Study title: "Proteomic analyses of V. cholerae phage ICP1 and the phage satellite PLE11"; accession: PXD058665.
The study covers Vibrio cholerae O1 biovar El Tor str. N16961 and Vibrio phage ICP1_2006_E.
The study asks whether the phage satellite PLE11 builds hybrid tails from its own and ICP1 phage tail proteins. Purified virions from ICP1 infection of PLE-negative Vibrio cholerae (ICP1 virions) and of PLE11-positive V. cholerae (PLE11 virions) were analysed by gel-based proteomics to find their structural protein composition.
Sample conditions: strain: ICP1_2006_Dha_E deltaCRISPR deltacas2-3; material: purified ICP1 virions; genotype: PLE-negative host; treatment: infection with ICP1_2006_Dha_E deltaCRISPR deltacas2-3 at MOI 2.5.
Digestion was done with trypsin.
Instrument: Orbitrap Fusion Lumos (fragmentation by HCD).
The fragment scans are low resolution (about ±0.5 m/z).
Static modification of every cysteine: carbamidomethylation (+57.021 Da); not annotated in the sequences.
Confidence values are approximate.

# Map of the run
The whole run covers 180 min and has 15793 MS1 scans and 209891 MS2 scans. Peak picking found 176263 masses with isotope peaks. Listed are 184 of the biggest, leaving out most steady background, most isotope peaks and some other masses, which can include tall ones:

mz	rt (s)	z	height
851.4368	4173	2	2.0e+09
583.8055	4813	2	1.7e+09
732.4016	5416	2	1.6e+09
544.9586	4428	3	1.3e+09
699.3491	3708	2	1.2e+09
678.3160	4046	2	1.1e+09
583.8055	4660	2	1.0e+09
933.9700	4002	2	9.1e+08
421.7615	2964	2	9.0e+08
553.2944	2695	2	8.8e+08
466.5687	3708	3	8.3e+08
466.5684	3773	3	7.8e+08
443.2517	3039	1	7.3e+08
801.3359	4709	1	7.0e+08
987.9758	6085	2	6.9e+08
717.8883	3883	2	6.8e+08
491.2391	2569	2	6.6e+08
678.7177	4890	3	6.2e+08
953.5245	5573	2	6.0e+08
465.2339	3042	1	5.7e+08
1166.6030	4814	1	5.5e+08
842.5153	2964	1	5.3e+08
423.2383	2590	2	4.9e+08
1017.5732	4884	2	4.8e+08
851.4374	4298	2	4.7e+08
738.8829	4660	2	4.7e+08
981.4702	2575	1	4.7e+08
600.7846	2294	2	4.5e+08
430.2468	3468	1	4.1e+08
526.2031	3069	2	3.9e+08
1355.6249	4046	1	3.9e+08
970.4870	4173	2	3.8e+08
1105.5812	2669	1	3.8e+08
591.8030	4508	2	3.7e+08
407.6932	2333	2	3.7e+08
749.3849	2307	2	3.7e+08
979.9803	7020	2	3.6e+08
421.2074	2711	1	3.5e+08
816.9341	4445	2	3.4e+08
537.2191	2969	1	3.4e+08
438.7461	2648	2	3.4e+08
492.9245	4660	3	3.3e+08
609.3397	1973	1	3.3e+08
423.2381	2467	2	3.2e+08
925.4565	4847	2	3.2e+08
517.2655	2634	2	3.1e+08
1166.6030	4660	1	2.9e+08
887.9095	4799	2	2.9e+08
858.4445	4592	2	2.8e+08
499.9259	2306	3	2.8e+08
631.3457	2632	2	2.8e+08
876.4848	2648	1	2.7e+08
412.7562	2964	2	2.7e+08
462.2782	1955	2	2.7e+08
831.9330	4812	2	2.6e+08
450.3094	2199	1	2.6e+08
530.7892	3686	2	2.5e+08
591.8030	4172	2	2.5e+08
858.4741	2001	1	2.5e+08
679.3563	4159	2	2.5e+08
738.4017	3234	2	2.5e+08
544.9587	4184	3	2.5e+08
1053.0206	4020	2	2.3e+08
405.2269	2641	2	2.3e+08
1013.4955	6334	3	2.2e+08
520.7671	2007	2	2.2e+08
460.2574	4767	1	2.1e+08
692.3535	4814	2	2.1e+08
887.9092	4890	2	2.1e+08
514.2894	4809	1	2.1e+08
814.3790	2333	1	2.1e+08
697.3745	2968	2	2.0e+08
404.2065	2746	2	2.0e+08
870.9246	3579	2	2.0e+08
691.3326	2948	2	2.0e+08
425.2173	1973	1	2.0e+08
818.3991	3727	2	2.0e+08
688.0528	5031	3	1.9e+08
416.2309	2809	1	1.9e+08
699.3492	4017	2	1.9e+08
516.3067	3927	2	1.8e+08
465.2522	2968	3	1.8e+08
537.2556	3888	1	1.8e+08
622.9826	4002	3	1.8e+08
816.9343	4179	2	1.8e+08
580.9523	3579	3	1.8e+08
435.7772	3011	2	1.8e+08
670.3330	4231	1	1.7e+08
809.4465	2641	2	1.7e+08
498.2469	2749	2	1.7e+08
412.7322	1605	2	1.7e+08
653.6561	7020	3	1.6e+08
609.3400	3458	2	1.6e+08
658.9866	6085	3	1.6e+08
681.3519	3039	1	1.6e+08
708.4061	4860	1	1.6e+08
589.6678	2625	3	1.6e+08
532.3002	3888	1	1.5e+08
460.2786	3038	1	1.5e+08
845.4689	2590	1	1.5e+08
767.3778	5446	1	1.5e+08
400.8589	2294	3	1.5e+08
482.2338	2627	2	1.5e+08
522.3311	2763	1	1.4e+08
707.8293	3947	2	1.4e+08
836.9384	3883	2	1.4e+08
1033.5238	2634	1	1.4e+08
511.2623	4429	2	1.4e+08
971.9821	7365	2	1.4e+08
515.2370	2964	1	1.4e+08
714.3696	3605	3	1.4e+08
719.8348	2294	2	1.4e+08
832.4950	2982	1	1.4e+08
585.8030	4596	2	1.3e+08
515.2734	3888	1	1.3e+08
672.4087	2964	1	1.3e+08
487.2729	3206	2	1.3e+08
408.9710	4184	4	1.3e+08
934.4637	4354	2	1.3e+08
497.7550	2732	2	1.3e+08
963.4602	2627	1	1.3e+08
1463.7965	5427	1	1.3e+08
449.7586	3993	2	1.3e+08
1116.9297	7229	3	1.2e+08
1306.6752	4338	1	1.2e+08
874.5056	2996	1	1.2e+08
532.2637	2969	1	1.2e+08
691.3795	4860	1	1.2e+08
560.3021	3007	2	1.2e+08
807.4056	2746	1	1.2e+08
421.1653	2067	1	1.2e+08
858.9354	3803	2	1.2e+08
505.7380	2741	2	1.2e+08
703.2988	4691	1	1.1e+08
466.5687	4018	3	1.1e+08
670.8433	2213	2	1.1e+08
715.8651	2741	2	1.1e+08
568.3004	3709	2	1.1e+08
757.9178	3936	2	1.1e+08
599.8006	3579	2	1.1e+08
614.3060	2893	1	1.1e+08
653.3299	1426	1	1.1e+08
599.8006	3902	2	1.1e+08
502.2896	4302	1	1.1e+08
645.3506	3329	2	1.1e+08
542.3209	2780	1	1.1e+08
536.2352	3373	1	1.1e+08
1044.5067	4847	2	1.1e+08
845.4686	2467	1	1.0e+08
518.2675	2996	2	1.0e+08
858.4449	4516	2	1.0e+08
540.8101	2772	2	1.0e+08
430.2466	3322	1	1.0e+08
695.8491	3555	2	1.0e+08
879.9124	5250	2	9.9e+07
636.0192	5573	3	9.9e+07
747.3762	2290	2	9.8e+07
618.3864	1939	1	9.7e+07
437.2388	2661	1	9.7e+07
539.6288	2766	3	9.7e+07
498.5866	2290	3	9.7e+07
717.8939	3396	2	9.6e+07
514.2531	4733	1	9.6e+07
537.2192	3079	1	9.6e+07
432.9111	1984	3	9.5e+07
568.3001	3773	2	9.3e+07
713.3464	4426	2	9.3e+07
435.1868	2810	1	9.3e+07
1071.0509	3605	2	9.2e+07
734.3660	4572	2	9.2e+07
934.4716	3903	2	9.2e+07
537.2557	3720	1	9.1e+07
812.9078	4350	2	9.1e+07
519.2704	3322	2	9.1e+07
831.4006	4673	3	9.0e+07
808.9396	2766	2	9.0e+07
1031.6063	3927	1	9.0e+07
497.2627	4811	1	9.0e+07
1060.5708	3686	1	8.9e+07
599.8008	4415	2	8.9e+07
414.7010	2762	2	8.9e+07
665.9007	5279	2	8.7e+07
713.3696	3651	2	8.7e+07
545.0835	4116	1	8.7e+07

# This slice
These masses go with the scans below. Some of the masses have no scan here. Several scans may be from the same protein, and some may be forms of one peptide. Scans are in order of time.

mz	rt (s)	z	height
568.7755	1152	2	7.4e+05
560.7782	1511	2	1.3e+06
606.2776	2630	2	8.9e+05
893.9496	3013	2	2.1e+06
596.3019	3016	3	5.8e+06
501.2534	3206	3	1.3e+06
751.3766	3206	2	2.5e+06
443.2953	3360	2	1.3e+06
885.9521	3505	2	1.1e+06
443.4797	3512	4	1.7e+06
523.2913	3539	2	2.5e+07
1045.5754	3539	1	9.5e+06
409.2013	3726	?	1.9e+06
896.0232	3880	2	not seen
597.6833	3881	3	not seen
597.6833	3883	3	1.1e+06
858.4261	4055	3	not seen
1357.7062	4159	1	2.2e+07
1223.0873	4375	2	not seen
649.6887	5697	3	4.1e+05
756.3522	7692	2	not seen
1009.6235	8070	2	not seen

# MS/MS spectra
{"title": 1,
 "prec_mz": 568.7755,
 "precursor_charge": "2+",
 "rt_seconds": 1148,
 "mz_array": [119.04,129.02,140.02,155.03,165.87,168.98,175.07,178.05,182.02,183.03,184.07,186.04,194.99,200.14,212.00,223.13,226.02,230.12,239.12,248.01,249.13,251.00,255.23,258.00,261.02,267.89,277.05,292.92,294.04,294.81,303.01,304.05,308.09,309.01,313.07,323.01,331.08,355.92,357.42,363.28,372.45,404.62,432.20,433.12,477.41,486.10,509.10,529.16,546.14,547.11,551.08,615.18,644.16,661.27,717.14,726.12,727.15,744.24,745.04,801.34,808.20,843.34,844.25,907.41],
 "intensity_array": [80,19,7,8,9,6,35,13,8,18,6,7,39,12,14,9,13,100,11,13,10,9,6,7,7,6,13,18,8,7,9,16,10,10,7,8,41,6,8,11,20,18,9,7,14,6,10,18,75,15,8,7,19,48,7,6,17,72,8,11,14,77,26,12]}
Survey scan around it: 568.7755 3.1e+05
Likeliest peptide: TQVM(ox)DNKER, probability 99%
Matched peaks:
y1: 175.07
y2: 304.05
y3: 432.20
y4: 546.14
y5: 661.27
y5++: 331.08
y6: 808.20
y6++: 404.62
y7: 907.41
b2: 230.12
y4-NH3: 529.16
y5-NH3: 644.16
b2-H2O: 212.00
y4 M+1: 547.11

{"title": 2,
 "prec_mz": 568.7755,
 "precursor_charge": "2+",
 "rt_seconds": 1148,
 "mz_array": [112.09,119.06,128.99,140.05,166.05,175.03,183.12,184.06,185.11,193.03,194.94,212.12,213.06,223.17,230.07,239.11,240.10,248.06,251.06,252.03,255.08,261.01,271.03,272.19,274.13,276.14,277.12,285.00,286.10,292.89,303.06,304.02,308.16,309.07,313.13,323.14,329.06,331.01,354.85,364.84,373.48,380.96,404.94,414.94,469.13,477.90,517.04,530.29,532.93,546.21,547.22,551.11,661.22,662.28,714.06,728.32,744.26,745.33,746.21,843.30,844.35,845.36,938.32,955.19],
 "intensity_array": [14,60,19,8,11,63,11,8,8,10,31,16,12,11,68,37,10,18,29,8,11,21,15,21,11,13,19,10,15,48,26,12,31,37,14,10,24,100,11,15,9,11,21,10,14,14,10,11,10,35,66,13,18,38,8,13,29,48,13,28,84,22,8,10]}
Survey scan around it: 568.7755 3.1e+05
Same precursor as scan 1 and at about the same time. Recurring here: that scan's b2, y1, y4, y5 and y5++.
Likeliest peptide: TQVM(ox)DNKER, probability 98%
Matched peaks:
y1: 175.03
y4: 546.21
y5: 661.22
y5++: 331.01
b2: 230.07
b3: 329.06
y2-H2O: 286.10
b2-H2O: 212.12

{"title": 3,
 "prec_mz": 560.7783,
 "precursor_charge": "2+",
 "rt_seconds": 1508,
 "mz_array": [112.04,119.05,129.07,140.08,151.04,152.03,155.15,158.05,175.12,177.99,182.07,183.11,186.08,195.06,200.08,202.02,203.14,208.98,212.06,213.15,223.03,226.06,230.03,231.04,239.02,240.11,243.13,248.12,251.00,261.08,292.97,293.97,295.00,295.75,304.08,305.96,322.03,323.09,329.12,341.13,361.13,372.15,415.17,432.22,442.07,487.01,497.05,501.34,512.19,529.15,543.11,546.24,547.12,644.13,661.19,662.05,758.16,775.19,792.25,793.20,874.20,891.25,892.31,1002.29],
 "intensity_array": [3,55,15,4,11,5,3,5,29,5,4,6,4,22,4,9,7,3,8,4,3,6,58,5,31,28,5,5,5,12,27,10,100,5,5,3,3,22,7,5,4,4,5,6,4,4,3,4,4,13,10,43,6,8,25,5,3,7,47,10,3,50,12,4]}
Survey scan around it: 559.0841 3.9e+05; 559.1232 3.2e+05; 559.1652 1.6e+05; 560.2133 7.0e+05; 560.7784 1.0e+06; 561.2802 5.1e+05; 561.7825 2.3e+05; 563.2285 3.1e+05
Relative to scan 1, this peptide measures about 15.99 Da lighter. The peaks in common include scan 1's b2, y1, y2, y3, y4 and y5. Moved by the same mass: scan 1's y6 to 792.25, y7 to 891.25.
Likeliest peptide: TQVMDNKER, probability 99%
Matched peaks:
y1: 175.12
y2: 304.08
y3: 432.22
y4: 546.24
y5: 661.19
y6: 792.25
y7: 891.25
b2: 230.03
b3: 329.12
y1-NH3: 158.05
y3-NH3: 415.17
y4-NH3: 529.15
y5-NH3: 644.13
y6-NH3: 775.19
b2-H2O: 212.06
b4-H2O: 442.07
a2: 202.02
y4 M+1: 547.12
y5 M+1: 662.05
y6 M+1: 793.20
y7 M+1: 892.31

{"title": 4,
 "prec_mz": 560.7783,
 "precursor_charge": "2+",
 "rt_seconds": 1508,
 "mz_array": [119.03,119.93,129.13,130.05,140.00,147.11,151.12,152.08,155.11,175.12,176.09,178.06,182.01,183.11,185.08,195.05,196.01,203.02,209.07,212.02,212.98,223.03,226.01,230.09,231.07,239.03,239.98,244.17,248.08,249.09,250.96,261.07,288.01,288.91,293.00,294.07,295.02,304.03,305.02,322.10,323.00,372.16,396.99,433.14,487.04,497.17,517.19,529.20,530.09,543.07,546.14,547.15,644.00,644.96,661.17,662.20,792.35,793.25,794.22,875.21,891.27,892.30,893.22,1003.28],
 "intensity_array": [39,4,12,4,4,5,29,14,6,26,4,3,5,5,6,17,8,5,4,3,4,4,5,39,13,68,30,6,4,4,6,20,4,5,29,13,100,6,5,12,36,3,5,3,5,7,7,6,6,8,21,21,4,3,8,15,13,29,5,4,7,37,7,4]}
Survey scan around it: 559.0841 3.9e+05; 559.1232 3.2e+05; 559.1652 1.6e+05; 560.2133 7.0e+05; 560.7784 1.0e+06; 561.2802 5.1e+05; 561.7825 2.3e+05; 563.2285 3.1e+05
The same precursor as scan 3 and at about the same time. Recurring here: scan 3's b2, y1, y2, y4 and y6.
Likeliest peptide: TQVMDNKER, probability 99%
Matched peaks:
y1: 175.12
y2: 304.03
y4: 546.14
y6: 792.35
b2: 230.09
y4-NH3: 529.20
y5-H2O++: 322.10
b2-H2O: 212.02
b2-NH3: 212.98

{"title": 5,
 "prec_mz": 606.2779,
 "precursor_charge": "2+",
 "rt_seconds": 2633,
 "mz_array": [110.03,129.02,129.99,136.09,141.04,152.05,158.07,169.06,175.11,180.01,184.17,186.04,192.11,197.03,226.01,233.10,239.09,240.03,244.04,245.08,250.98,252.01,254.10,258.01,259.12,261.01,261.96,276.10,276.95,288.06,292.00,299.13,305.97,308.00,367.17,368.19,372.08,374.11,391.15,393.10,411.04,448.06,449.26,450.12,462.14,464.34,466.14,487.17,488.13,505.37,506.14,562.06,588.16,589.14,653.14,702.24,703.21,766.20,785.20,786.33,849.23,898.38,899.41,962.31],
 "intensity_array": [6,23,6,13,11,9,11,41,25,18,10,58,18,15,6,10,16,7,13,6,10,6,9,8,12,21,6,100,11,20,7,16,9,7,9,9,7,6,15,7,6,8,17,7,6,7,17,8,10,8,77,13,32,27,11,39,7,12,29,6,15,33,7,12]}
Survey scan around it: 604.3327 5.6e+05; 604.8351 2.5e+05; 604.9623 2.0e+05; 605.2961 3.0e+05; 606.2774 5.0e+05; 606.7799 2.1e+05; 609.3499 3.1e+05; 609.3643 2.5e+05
Likeliest peptide: GQLM(ox)LM(ox)DDTR, probability 99%
Matched peaks:
y1: 175.11
y2: 276.10
y3: 391.15
y4: 506.14
y5: 653.14
y6: 766.20
b2: 186.04
b3: 299.13
y2-NH3: 259.12
y3-NH3: 374.11
y4-H2O: 488.13
b2-NH3: 169.06
a2 or y1-NH3: 158.07

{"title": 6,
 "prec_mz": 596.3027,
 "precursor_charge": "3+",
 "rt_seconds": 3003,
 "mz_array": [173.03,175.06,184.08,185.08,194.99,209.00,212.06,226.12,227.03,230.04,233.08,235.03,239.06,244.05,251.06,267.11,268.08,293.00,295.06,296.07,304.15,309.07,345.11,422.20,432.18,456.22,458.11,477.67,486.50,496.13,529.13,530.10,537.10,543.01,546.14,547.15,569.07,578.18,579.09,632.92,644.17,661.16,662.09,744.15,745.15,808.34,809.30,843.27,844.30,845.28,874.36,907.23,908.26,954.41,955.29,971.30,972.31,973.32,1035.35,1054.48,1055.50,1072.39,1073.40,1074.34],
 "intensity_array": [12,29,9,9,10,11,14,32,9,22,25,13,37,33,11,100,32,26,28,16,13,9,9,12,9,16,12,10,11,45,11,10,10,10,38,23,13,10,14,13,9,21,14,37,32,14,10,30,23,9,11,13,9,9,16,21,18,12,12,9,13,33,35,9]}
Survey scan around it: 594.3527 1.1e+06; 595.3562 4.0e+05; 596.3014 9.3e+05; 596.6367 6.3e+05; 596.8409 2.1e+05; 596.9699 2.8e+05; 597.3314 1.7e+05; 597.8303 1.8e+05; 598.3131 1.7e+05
Relative to scan 1, the neutral mass is about 650.35 Da heavier. Shared peaks include scan 1's y1, y2, y3, y4, y5, y6 and y7.
Likeliest peptide: FFIDKTQVM(ox)DNKER, probability 99%
Matched peaks:
y1: 175.06
y2: 304.15
y3: 432.18
y4: 546.14
y5: 661.16
y6: 808.34
y7: 907.23
y8: 1035.35
y9++: 569.07
y10++: 632.92
b2: 295.06
y5-NH3: 644.17
a2: 267.11
y7 M+1: 908.26

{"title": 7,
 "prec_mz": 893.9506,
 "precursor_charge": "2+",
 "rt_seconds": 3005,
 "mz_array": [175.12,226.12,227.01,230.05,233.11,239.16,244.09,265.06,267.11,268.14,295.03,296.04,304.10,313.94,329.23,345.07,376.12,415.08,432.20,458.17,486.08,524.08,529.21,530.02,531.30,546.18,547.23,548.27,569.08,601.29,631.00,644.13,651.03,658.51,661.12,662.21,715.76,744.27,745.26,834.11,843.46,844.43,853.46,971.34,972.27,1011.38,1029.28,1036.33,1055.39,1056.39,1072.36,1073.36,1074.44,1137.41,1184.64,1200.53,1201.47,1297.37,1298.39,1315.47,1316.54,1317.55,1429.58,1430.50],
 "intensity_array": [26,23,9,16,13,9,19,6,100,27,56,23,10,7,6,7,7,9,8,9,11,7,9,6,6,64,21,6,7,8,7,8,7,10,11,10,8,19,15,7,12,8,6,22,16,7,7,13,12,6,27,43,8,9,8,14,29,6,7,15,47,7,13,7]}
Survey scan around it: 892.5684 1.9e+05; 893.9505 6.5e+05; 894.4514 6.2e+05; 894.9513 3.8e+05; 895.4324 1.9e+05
Same neutral mass as scan 6, in a different charge state and at about the same time. Recurring here: that scan's b2, y1, y2, y3, y4 and y5.
Likeliest peptide: FFIDKTQVM(ox)DNKER, probability 99%
Matched peaks:
y1: 175.12
y2: 304.10
y3: 432.20
y4: 546.18
y5: 661.12
b2: 295.03
b5: 651.03
y3-NH3: 415.08
y4-NH3: 529.21
y5-NH3: 644.13
a2: 267.11
y4 M+1: 547.23

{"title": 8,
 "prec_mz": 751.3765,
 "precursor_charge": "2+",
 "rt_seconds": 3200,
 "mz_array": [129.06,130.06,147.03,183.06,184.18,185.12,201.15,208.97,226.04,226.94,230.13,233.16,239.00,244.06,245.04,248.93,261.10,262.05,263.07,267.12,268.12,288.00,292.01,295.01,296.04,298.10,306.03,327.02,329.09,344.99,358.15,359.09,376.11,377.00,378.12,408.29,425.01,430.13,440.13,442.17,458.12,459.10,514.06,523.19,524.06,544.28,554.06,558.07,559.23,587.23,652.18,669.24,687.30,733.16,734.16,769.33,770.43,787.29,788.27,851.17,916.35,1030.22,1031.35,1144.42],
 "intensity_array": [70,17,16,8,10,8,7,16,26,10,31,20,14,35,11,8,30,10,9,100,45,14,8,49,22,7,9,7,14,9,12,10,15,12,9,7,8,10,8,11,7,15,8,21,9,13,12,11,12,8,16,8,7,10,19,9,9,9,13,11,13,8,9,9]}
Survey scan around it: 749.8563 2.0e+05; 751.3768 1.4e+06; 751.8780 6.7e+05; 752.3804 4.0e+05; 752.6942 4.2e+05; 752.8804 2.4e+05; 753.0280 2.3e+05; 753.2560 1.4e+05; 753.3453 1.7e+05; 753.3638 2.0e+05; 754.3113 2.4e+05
Against scan 6, this peptide measures about 285.15 Da lighter. Shared peaks include that scan's b2. Shifted by that mass: scan 6's y3 to 147.03 (y1 here), y4 to 261.10 (y2 here), y5 to 376.11 (y3 here).
Likeliest peptide: FFIDKTQVM(ox)DNK, probability 99%
Matched peaks:
y1: 147.03
y2: 261.10
y3: 376.11
b2: 295.01
b3: 408.29
y1-H2O: 129.06
y2-NH3: 244.06
y3-H2O: 358.15
a2: 267.12
y4 or b4: 523.19

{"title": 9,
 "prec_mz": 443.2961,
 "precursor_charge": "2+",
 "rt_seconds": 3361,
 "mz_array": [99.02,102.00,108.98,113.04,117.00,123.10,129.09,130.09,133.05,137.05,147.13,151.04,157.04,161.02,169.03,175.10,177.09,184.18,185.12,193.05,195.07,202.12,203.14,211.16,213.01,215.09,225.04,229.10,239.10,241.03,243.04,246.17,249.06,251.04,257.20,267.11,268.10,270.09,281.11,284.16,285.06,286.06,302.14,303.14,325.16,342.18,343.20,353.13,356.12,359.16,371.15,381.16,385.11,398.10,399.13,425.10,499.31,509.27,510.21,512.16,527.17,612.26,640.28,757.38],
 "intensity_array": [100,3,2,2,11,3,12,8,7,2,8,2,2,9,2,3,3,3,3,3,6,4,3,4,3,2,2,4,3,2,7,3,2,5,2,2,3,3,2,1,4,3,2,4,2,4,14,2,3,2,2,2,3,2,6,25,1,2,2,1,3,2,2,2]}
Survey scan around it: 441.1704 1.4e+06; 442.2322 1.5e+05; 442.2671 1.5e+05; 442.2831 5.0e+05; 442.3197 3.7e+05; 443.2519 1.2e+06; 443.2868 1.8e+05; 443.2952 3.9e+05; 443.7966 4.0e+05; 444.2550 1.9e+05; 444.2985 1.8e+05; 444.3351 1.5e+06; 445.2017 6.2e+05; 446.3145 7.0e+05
Likeliest peptide: KGVLELVK, probability 90%
Matched peaks:
y1: 147.13
y2: 246.17
y7: 757.38
b3: 285.06
b4: 398.10
b5: 527.17
y1-H2O: 129.09
y2-NH3: 229.10
b2-NH3: 169.03
b3-H2O: 267.11
b3-NH3: 268.10
b4-NH3: 381.16

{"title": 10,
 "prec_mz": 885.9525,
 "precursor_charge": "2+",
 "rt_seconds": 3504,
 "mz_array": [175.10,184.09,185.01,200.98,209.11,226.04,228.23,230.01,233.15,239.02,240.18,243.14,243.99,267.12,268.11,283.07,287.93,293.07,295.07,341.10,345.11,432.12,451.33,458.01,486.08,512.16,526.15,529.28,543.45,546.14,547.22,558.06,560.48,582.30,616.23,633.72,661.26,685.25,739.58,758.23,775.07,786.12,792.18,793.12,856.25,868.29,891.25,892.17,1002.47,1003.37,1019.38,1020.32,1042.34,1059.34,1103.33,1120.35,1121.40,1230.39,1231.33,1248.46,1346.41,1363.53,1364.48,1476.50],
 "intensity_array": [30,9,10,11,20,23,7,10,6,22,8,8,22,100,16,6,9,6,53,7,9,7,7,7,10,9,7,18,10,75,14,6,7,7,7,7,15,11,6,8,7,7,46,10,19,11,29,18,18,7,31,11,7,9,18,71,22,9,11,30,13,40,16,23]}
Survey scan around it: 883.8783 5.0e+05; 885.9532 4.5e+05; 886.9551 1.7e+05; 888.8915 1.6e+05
Compared with scan 6, this peptide measures about 16.00 Da lighter. Shared peaks include that scan's b2, y1, y3, y4 and y5. Shifted by that mass: that scan's y6 to 792.18, y7 to 891.25, y8 to 1019.38.
Likeliest peptide: FFIDKTQVMDNKER, probability 99%
Matched peaks:
y1: 175.10
y3: 432.12
y4: 546.14
y5: 661.26
y6: 792.18
y7: 891.25
y8: 1019.38
y9: 1120.35
y9++: 560.48
y10: 1248.46
y11: 1363.53
y12: 1476.50
b2: 295.07
y6-NH3: 775.07
y9-NH3: 1103.33
y10-H2O: 1230.39
y11-NH3: 1346.41
a2: 267.12
y4 M+1: 547.22
y6 M+1: 793.12
y7 M+1: 892.17
y8 M+1: 1020.32
y9 M+1: 1121.40
y11 M+1: 1364.48

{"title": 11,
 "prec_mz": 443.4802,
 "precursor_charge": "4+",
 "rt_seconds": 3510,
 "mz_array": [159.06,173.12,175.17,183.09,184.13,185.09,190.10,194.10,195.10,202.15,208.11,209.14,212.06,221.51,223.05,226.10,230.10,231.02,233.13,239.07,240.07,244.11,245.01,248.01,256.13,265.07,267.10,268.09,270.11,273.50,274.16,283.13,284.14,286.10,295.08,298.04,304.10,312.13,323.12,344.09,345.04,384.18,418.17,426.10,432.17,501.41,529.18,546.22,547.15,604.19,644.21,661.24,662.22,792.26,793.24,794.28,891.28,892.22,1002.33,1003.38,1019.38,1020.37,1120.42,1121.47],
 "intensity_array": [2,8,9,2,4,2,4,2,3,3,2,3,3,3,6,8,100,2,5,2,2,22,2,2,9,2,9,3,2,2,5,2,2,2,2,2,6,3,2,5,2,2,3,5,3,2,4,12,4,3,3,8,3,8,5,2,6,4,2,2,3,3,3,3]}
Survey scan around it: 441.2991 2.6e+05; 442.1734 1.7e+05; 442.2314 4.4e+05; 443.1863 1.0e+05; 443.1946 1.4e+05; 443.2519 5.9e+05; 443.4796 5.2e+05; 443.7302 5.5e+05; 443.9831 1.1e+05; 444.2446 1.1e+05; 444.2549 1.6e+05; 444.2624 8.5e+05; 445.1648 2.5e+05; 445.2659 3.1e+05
The same neutral mass as scan 10, in a different charge state and at about the same time. The peaks in common include that scan's y1, y3, y4, y5, y6, y7, y8 and y9.
Likeliest peptide: FFIDKTQVMDNKER, probability 99%
Matched peaks:
y1: 175.17
y2: 304.10
y3: 432.17
y4: 546.22
y5: 661.24
y6: 792.26
y7: 891.28
y8: 1019.38
y9: 1120.42
b2: 295.08
y4-NH3: 529.18
y5-NH3: 644.21
a2: 267.10
y4 M+1: 547.15
y5 M+1: 662.22
y6 M+1: 793.24
y7 M+1: 892.22
y9 M+1: 1121.47

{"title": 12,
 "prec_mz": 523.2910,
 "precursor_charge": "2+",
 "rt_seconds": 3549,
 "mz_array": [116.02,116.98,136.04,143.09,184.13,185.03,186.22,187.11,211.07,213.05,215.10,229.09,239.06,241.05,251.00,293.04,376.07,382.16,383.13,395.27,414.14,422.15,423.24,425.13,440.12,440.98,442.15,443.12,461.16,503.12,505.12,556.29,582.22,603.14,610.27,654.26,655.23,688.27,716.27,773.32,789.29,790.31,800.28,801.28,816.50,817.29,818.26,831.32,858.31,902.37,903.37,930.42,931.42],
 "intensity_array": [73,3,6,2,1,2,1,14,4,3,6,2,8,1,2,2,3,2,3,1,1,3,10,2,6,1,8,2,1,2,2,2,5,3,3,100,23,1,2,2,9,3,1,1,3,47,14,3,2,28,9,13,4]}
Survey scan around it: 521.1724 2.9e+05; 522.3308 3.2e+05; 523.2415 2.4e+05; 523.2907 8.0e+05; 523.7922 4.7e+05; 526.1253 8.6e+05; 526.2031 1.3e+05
Likeliest peptide: TIARPDYIP, probability 99%
Matched peaks:
y1: 116.02
y2: 229.09
y7: 831.32
b2: 215.10
b4: 442.15
b6: 654.26
b7: 817.29
b8: 930.42
y2-H2O: 211.07
a2: 187.11
a7: 789.29
a8: 902.37
immonium Y: 136.04
b4 M+1: 443.12
b6 M+1: 655.23
b7 M+1: 818.26
b8 M+1: 931.42

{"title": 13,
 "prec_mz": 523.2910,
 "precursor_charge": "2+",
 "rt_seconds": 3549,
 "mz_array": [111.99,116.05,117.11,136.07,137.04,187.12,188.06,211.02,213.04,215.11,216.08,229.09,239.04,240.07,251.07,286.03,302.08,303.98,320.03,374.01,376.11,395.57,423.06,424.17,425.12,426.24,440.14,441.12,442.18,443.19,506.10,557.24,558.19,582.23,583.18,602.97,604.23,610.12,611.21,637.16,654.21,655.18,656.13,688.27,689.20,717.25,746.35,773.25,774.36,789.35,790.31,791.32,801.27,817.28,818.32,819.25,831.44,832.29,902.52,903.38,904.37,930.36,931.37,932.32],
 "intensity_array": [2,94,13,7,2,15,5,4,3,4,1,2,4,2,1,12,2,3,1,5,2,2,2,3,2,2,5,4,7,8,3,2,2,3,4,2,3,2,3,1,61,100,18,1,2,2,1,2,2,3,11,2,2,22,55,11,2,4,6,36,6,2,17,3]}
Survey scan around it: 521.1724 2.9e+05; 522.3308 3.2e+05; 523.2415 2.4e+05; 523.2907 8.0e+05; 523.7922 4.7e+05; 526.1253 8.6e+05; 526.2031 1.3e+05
The same precursor as scan 12 and at about the same time. Recurring here: scan 12's b2, b4, b6, b7, b8, y1 and y2.
Likeliest peptide: TIARPDYIP, probability 99%
Matched peaks:
y1: 116.05
y2: 229.09
y5: 604.23
b2: 215.11
b3: 286.03
b4: 442.18
b6: 654.21
b7: 817.28
b8: 930.36
y2-H2O: 211.02
b4-H2O: 424.17
a2: 187.12
a7: 789.35
immonium Y: 136.07

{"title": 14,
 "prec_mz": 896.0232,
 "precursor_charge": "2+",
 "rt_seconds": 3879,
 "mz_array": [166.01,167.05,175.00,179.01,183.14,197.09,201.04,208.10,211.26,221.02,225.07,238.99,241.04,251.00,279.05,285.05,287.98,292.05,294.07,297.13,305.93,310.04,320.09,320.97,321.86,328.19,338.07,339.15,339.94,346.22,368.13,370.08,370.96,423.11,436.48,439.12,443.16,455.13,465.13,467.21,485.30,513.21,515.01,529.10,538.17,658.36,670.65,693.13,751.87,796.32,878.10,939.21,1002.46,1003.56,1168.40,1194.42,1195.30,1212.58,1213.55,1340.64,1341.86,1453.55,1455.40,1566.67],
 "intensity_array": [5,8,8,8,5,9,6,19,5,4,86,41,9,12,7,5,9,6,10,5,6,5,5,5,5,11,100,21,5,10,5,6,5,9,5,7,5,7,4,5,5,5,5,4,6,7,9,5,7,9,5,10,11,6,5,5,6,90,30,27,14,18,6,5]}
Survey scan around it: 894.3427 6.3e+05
Likeliest peptide: SHLIKPLQQVSGTLGGR, probability 90%
Matched peaks:
y1: 175.00
y10: 1002.46
y12: 1212.58
y13: 1340.64
y13++: 670.65
y14: 1453.55
b2: 225.07
b3: 338.07
b14++: 751.87
y5-H2O: 485.30
b3-H2O: 320.09
b6-H2O: 658.36
a2: 197.09
a3: 310.04
a4: 423.11
y10 M+1: 1003.56
y12 M+1: 1213.55

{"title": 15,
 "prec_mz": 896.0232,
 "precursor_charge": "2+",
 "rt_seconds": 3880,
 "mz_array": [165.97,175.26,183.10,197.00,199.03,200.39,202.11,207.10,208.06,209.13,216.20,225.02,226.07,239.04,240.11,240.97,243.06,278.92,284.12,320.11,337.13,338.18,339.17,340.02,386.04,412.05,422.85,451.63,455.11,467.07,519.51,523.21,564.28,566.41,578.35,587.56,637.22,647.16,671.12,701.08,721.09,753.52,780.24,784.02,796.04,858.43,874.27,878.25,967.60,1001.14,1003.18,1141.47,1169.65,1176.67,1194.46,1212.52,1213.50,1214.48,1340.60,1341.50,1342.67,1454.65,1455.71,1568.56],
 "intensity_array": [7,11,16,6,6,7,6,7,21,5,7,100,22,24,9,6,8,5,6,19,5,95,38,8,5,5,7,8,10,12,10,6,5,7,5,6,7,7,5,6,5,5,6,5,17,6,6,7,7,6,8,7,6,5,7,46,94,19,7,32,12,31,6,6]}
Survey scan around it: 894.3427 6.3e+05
Same precursor as scan 14 and at about the same time. Shared peaks include scan 14's b2, b3, y1, y12 and y13++.
Likeliest peptide: SHLIKPLQQVSGTLGGR, probability 99%
Matched peaks:
y1: 175.26
y7: 647.16
y12: 1212.52
y13++: 671.12
y15++: 784.02
b2: 225.02
b3: 338.18
b2-H2O: 207.10
b2-NH3: 208.06
b3-H2O: 320.11
b11-H2O: 1213.50
a2: 197.00
b11-H2O M+1: 1214.48

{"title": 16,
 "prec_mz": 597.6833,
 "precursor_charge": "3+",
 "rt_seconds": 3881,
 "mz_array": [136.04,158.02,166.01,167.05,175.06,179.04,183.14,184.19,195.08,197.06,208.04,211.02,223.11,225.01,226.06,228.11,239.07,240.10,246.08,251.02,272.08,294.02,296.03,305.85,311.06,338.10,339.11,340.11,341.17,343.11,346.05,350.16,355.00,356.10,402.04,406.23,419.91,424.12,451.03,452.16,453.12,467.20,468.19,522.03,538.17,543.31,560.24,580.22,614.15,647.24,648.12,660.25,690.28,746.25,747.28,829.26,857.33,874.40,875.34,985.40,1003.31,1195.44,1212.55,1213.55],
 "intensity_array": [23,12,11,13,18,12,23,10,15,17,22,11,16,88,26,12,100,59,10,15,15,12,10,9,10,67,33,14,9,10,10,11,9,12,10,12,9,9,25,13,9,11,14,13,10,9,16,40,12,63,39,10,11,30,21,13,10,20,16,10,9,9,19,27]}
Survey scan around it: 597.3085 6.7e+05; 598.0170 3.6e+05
The same neutral mass as scan 14, in a different charge state and at about the same time. Recurring here: scan 14's b2, b3, y1 and y12.
Likeliest peptide: SHLIKPLQQVSGTLGGR, probability 99%
Matched peaks:
y1: 175.06
y4: 402.04
y6: 560.24
y7: 647.24
y8: 746.25
y9: 874.40
y12: 1212.55
b2: 225.01
b3: 338.10
y1-NH3: 158.02
y3-NH3: 272.08
y9-NH3: 857.33
y10-NH3: 985.40
a2: 197.06

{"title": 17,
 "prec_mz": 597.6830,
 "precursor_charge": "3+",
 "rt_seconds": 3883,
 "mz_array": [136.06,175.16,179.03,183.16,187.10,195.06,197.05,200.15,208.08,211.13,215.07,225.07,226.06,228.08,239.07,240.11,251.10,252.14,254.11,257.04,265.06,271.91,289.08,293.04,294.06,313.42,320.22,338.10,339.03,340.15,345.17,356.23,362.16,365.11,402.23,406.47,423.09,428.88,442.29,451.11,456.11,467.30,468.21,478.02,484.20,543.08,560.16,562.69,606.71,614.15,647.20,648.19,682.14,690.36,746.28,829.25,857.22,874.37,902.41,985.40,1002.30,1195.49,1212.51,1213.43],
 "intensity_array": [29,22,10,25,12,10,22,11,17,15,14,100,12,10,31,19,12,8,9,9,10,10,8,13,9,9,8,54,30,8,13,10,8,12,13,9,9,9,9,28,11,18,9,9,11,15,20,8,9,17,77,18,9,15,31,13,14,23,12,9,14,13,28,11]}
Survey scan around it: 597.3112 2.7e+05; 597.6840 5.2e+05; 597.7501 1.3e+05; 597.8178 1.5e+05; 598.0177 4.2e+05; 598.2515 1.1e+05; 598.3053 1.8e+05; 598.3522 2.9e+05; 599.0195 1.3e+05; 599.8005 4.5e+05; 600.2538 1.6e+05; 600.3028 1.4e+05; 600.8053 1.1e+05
Same precursor as scan 16 and at about the same time. The peaks in common include that scan's b2, b3, y4, y6, y7, y8, y9 and y12.
Likeliest peptide: SHLIKPLQQVSGTLGGR, probability 99%
Matched peaks:
y3: 289.08
y4: 402.23
y6: 560.16
y7: 647.20
y8: 746.28
y9: 874.37
y10: 1002.30
y12: 1212.51
y12++: 606.71
b2: 225.07
b3: 338.10
b4: 451.11
y10-NH3: 985.40
y12-NH3: 1195.49
a2: 197.05
y7 M+1: 648.19
y12 M+1: 1213.43

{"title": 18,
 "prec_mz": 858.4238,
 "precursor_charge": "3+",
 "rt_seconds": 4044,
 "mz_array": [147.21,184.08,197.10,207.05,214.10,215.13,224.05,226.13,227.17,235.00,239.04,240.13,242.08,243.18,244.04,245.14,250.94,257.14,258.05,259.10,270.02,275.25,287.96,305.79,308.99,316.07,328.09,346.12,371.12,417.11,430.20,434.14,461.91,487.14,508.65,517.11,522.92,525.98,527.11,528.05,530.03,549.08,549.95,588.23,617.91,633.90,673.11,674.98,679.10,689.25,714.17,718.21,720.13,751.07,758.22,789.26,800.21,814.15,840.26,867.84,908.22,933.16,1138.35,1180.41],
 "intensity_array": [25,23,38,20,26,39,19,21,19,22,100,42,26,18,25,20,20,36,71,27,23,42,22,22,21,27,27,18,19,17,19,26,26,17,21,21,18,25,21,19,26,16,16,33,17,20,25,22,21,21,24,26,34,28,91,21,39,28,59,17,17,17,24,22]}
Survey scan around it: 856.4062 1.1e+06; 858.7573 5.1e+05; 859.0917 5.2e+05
Likeliest peptide: KLGYSGNSTDDKQIDEAYAELQK, probability 99%
Matched peaks:
y1: 147.21
y4: 517.11
y5: 588.23
y12++: 718.21
b2: 242.08
b5: 549.08
b7: 720.13
b9: 908.22
b11: 1138.35
b12++: 633.90
y2-H2O: 257.14
y2-NH3: 258.05
y3-NH3: 371.12
b2-H2O: 224.05
b8-H2O: 789.26
a2: 214.10
y2 or b5++: 275.25

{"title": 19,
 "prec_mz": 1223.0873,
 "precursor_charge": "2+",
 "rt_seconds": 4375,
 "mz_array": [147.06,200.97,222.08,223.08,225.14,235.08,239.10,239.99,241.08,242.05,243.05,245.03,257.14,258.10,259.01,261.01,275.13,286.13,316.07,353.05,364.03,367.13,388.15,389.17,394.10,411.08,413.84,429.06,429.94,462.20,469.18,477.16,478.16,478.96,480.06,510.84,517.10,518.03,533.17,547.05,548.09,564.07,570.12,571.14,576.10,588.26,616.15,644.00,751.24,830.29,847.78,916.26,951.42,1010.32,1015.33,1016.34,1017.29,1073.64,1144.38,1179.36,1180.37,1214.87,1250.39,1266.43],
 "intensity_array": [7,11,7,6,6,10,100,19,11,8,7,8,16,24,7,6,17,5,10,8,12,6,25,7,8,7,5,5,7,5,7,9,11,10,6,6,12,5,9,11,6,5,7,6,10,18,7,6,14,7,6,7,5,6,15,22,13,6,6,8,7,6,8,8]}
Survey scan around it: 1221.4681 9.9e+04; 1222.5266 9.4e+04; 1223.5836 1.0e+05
Compared with scan 18, the neutral mass is about 128.09 Da lighter. Recurring here: that scan's y1, y4 and y5. Moved by the same mass: that scan's b11 to 1010.32 (b10 here).
Likeliest peptide: LGYSGNSTDDKQIDEAYAELQK, probability 99%
Matched peaks:
y1: 147.06
y2: 275.13
y3: 388.15
y4: 517.10
y5: 588.26
y6: 751.24
y8: 951.42
y10: 1179.36
b5: 478.16
b10: 1010.32
b12: 1266.43
y2-H2O: 257.14
y2-NH3: 258.10
b3-H2O: 316.07
y3 M+1: 389.17
y4 M+1: 518.03
y10 M+1: 1180.37

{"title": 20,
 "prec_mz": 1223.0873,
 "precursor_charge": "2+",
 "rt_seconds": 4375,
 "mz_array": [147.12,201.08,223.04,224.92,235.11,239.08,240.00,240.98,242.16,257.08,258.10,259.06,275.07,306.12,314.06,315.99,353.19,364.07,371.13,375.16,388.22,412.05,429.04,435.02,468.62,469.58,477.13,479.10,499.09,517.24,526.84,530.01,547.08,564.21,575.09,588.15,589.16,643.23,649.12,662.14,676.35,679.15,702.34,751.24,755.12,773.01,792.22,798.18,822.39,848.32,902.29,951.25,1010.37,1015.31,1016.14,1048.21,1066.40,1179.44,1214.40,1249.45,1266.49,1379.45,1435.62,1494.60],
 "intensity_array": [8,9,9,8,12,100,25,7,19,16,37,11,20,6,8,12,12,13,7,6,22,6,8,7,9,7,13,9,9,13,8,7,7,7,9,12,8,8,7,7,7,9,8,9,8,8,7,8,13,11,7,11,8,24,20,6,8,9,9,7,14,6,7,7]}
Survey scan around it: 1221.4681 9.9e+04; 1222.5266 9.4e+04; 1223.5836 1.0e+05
The same precursor as scan 19 and at about the same time. The peaks in common include scan 19's b12, y1, y2, y3, y4, y5, y6 and y10.
Likeliest peptide: LGYSGNSTDDKQIDEAYAELQK, probability 99%
Matched peaks:
y1: 147.12
y2: 275.07
y3: 388.22
y4: 517.24
y5: 588.15
y6: 751.24
y7: 822.39
y9: 1066.40
y10: 1179.44
y12: 1435.62
b7: 679.15
b10: 1010.37
b12: 1266.49
b13: 1379.45
b14: 1494.60
y2-H2O: 257.08
y2-NH3: 258.10
y3-NH3: 371.13
b3-H2O: 315.99
b6-NH3: 575.09
b7-NH3: 662.14
b12-NH3: 1249.45
a3: 306.12
a6: 564.21

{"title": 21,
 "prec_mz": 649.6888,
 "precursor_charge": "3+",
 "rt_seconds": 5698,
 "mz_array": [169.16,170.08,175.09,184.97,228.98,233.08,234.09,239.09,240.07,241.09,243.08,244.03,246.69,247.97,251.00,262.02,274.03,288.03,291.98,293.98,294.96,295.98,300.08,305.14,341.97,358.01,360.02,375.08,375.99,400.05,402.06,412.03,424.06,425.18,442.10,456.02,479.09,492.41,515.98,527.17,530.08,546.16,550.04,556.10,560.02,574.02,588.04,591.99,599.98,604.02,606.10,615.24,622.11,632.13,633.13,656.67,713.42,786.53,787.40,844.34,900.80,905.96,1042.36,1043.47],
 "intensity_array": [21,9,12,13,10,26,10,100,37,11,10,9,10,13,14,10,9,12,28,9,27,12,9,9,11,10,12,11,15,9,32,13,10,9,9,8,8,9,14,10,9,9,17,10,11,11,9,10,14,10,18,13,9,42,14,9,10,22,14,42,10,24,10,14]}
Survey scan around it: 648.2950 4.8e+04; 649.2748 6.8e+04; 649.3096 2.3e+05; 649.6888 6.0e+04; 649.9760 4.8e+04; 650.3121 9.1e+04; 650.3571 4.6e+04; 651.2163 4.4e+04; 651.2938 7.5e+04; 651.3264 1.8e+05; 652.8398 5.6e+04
Likeliest peptide: M(ox)IDFLLRPEIAEQISR, probability 95%
Matched peaks:
y1: 175.09
y2: 262.02
y3: 375.08
y5: 632.13
y9: 1042.36
y10++: 599.98
y13++: 786.53
y14++: 844.34
b3: 375.99
a2: 233.08
b3-H2O or y3-NH3: 358.01
y5 M+1: 633.13

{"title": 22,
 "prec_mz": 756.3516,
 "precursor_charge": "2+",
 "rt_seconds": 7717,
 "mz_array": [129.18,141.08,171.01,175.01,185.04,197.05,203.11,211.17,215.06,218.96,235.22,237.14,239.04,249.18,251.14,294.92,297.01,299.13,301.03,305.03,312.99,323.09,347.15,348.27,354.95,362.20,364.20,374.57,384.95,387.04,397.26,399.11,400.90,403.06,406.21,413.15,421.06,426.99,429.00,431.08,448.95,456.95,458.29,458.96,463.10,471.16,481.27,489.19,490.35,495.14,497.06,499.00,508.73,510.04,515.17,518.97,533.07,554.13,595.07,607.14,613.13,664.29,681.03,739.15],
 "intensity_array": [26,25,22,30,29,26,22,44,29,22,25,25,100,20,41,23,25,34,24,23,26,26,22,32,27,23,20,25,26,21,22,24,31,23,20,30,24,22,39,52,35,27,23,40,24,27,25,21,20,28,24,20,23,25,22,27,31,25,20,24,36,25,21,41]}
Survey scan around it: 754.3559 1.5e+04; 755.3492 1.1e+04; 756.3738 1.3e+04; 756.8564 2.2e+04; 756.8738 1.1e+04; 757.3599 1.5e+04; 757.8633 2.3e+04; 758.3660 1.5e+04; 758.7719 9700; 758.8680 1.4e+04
Likeliest peptide: none found

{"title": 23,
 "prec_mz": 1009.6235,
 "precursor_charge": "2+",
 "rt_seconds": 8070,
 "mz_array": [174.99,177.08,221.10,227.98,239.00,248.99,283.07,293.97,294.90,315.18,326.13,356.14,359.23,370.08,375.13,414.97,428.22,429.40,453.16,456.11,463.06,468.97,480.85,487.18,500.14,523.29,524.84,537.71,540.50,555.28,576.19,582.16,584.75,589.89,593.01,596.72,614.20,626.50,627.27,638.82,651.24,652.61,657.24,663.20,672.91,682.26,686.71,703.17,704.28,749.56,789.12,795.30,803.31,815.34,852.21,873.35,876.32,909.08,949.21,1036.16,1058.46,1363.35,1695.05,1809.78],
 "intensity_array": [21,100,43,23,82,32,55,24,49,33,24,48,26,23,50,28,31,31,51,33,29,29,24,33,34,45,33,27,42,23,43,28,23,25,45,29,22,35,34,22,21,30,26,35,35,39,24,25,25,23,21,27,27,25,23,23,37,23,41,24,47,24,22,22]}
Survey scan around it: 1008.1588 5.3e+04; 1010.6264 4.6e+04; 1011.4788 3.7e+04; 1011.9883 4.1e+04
Likeliest peptide: unidentified

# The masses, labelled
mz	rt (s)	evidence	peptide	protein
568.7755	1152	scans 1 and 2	TQVM(ox)DNKER	ORF85
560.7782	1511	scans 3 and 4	TQVMDNKER	ORF85
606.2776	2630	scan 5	GQLM(ox)LM(ox)DDTR	Putrescine-binding periplasmic protein (Q9KS36)
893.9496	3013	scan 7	FFIDKTQVM(ox)DNKER	ORF85
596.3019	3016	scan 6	FFIDKTQVM(ox)DNKER	ORF85
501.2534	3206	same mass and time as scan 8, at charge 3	FFIDKTQVM(ox)DNK	ORF85
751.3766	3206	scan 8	FFIDKTQVM(ox)DNK	ORF85
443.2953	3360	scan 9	KGVLELVK	dnaN
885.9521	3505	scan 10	FFIDKTQVMDNKER	ORF85
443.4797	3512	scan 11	FFIDKTQVMDNKER	ORF85
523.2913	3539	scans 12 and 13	TIARPDYIP	ORF85
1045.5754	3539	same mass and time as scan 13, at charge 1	TIARPDYIP	ORF85
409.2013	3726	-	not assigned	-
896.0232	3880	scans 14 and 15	SHLIKPLQQVSGTLGGR	dnaN
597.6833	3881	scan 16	SHLIKPLQQVSGTLGGR	dnaN
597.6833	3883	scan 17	SHLIKPLQQVSGTLGGR	dnaN
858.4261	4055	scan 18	KLGYSGNSTDDKQIDEAYAELQK	Putrescine-binding periplasmic protein (Q9KS36)
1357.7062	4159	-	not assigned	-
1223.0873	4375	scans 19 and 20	LGYSGNSTDDKQIDEAYAELQK	Putrescine-binding periplasmic protein (Q9KS36)
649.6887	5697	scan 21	M(ox)IDFLLRPEIAEQISR	Putrescine-binding periplasmic protein (Q9KS36)
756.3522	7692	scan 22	not assigned	-
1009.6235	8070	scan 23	not assigned	-

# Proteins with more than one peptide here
- Scans 1, 2, 3, 4, 6, 7, 8, 10, 11, 12 and 13: 4 peptides of Uncharacterized protein ORF85 (ORF85, F1D1A7, Vibrio phage ICP1). These scans cover residues 303-325 of its 325 residues.
- Scans 5, 18, 19, 20 and 21: 4 peptides of Putrescine-binding periplasmic protein (VC_1425, Q9KS36, Vibrio cholerae). These scans cover residues 183-192, 201-223 and 296-311 of its 366 residues.
- Scans 9, 14, 15, 16 and 17: 2 peptides of Beta sliding clamp (dnaN, Q9KVX5, Vibrio cholerae). These scans cover residues 8-24 and 198-205 of its 366 residues.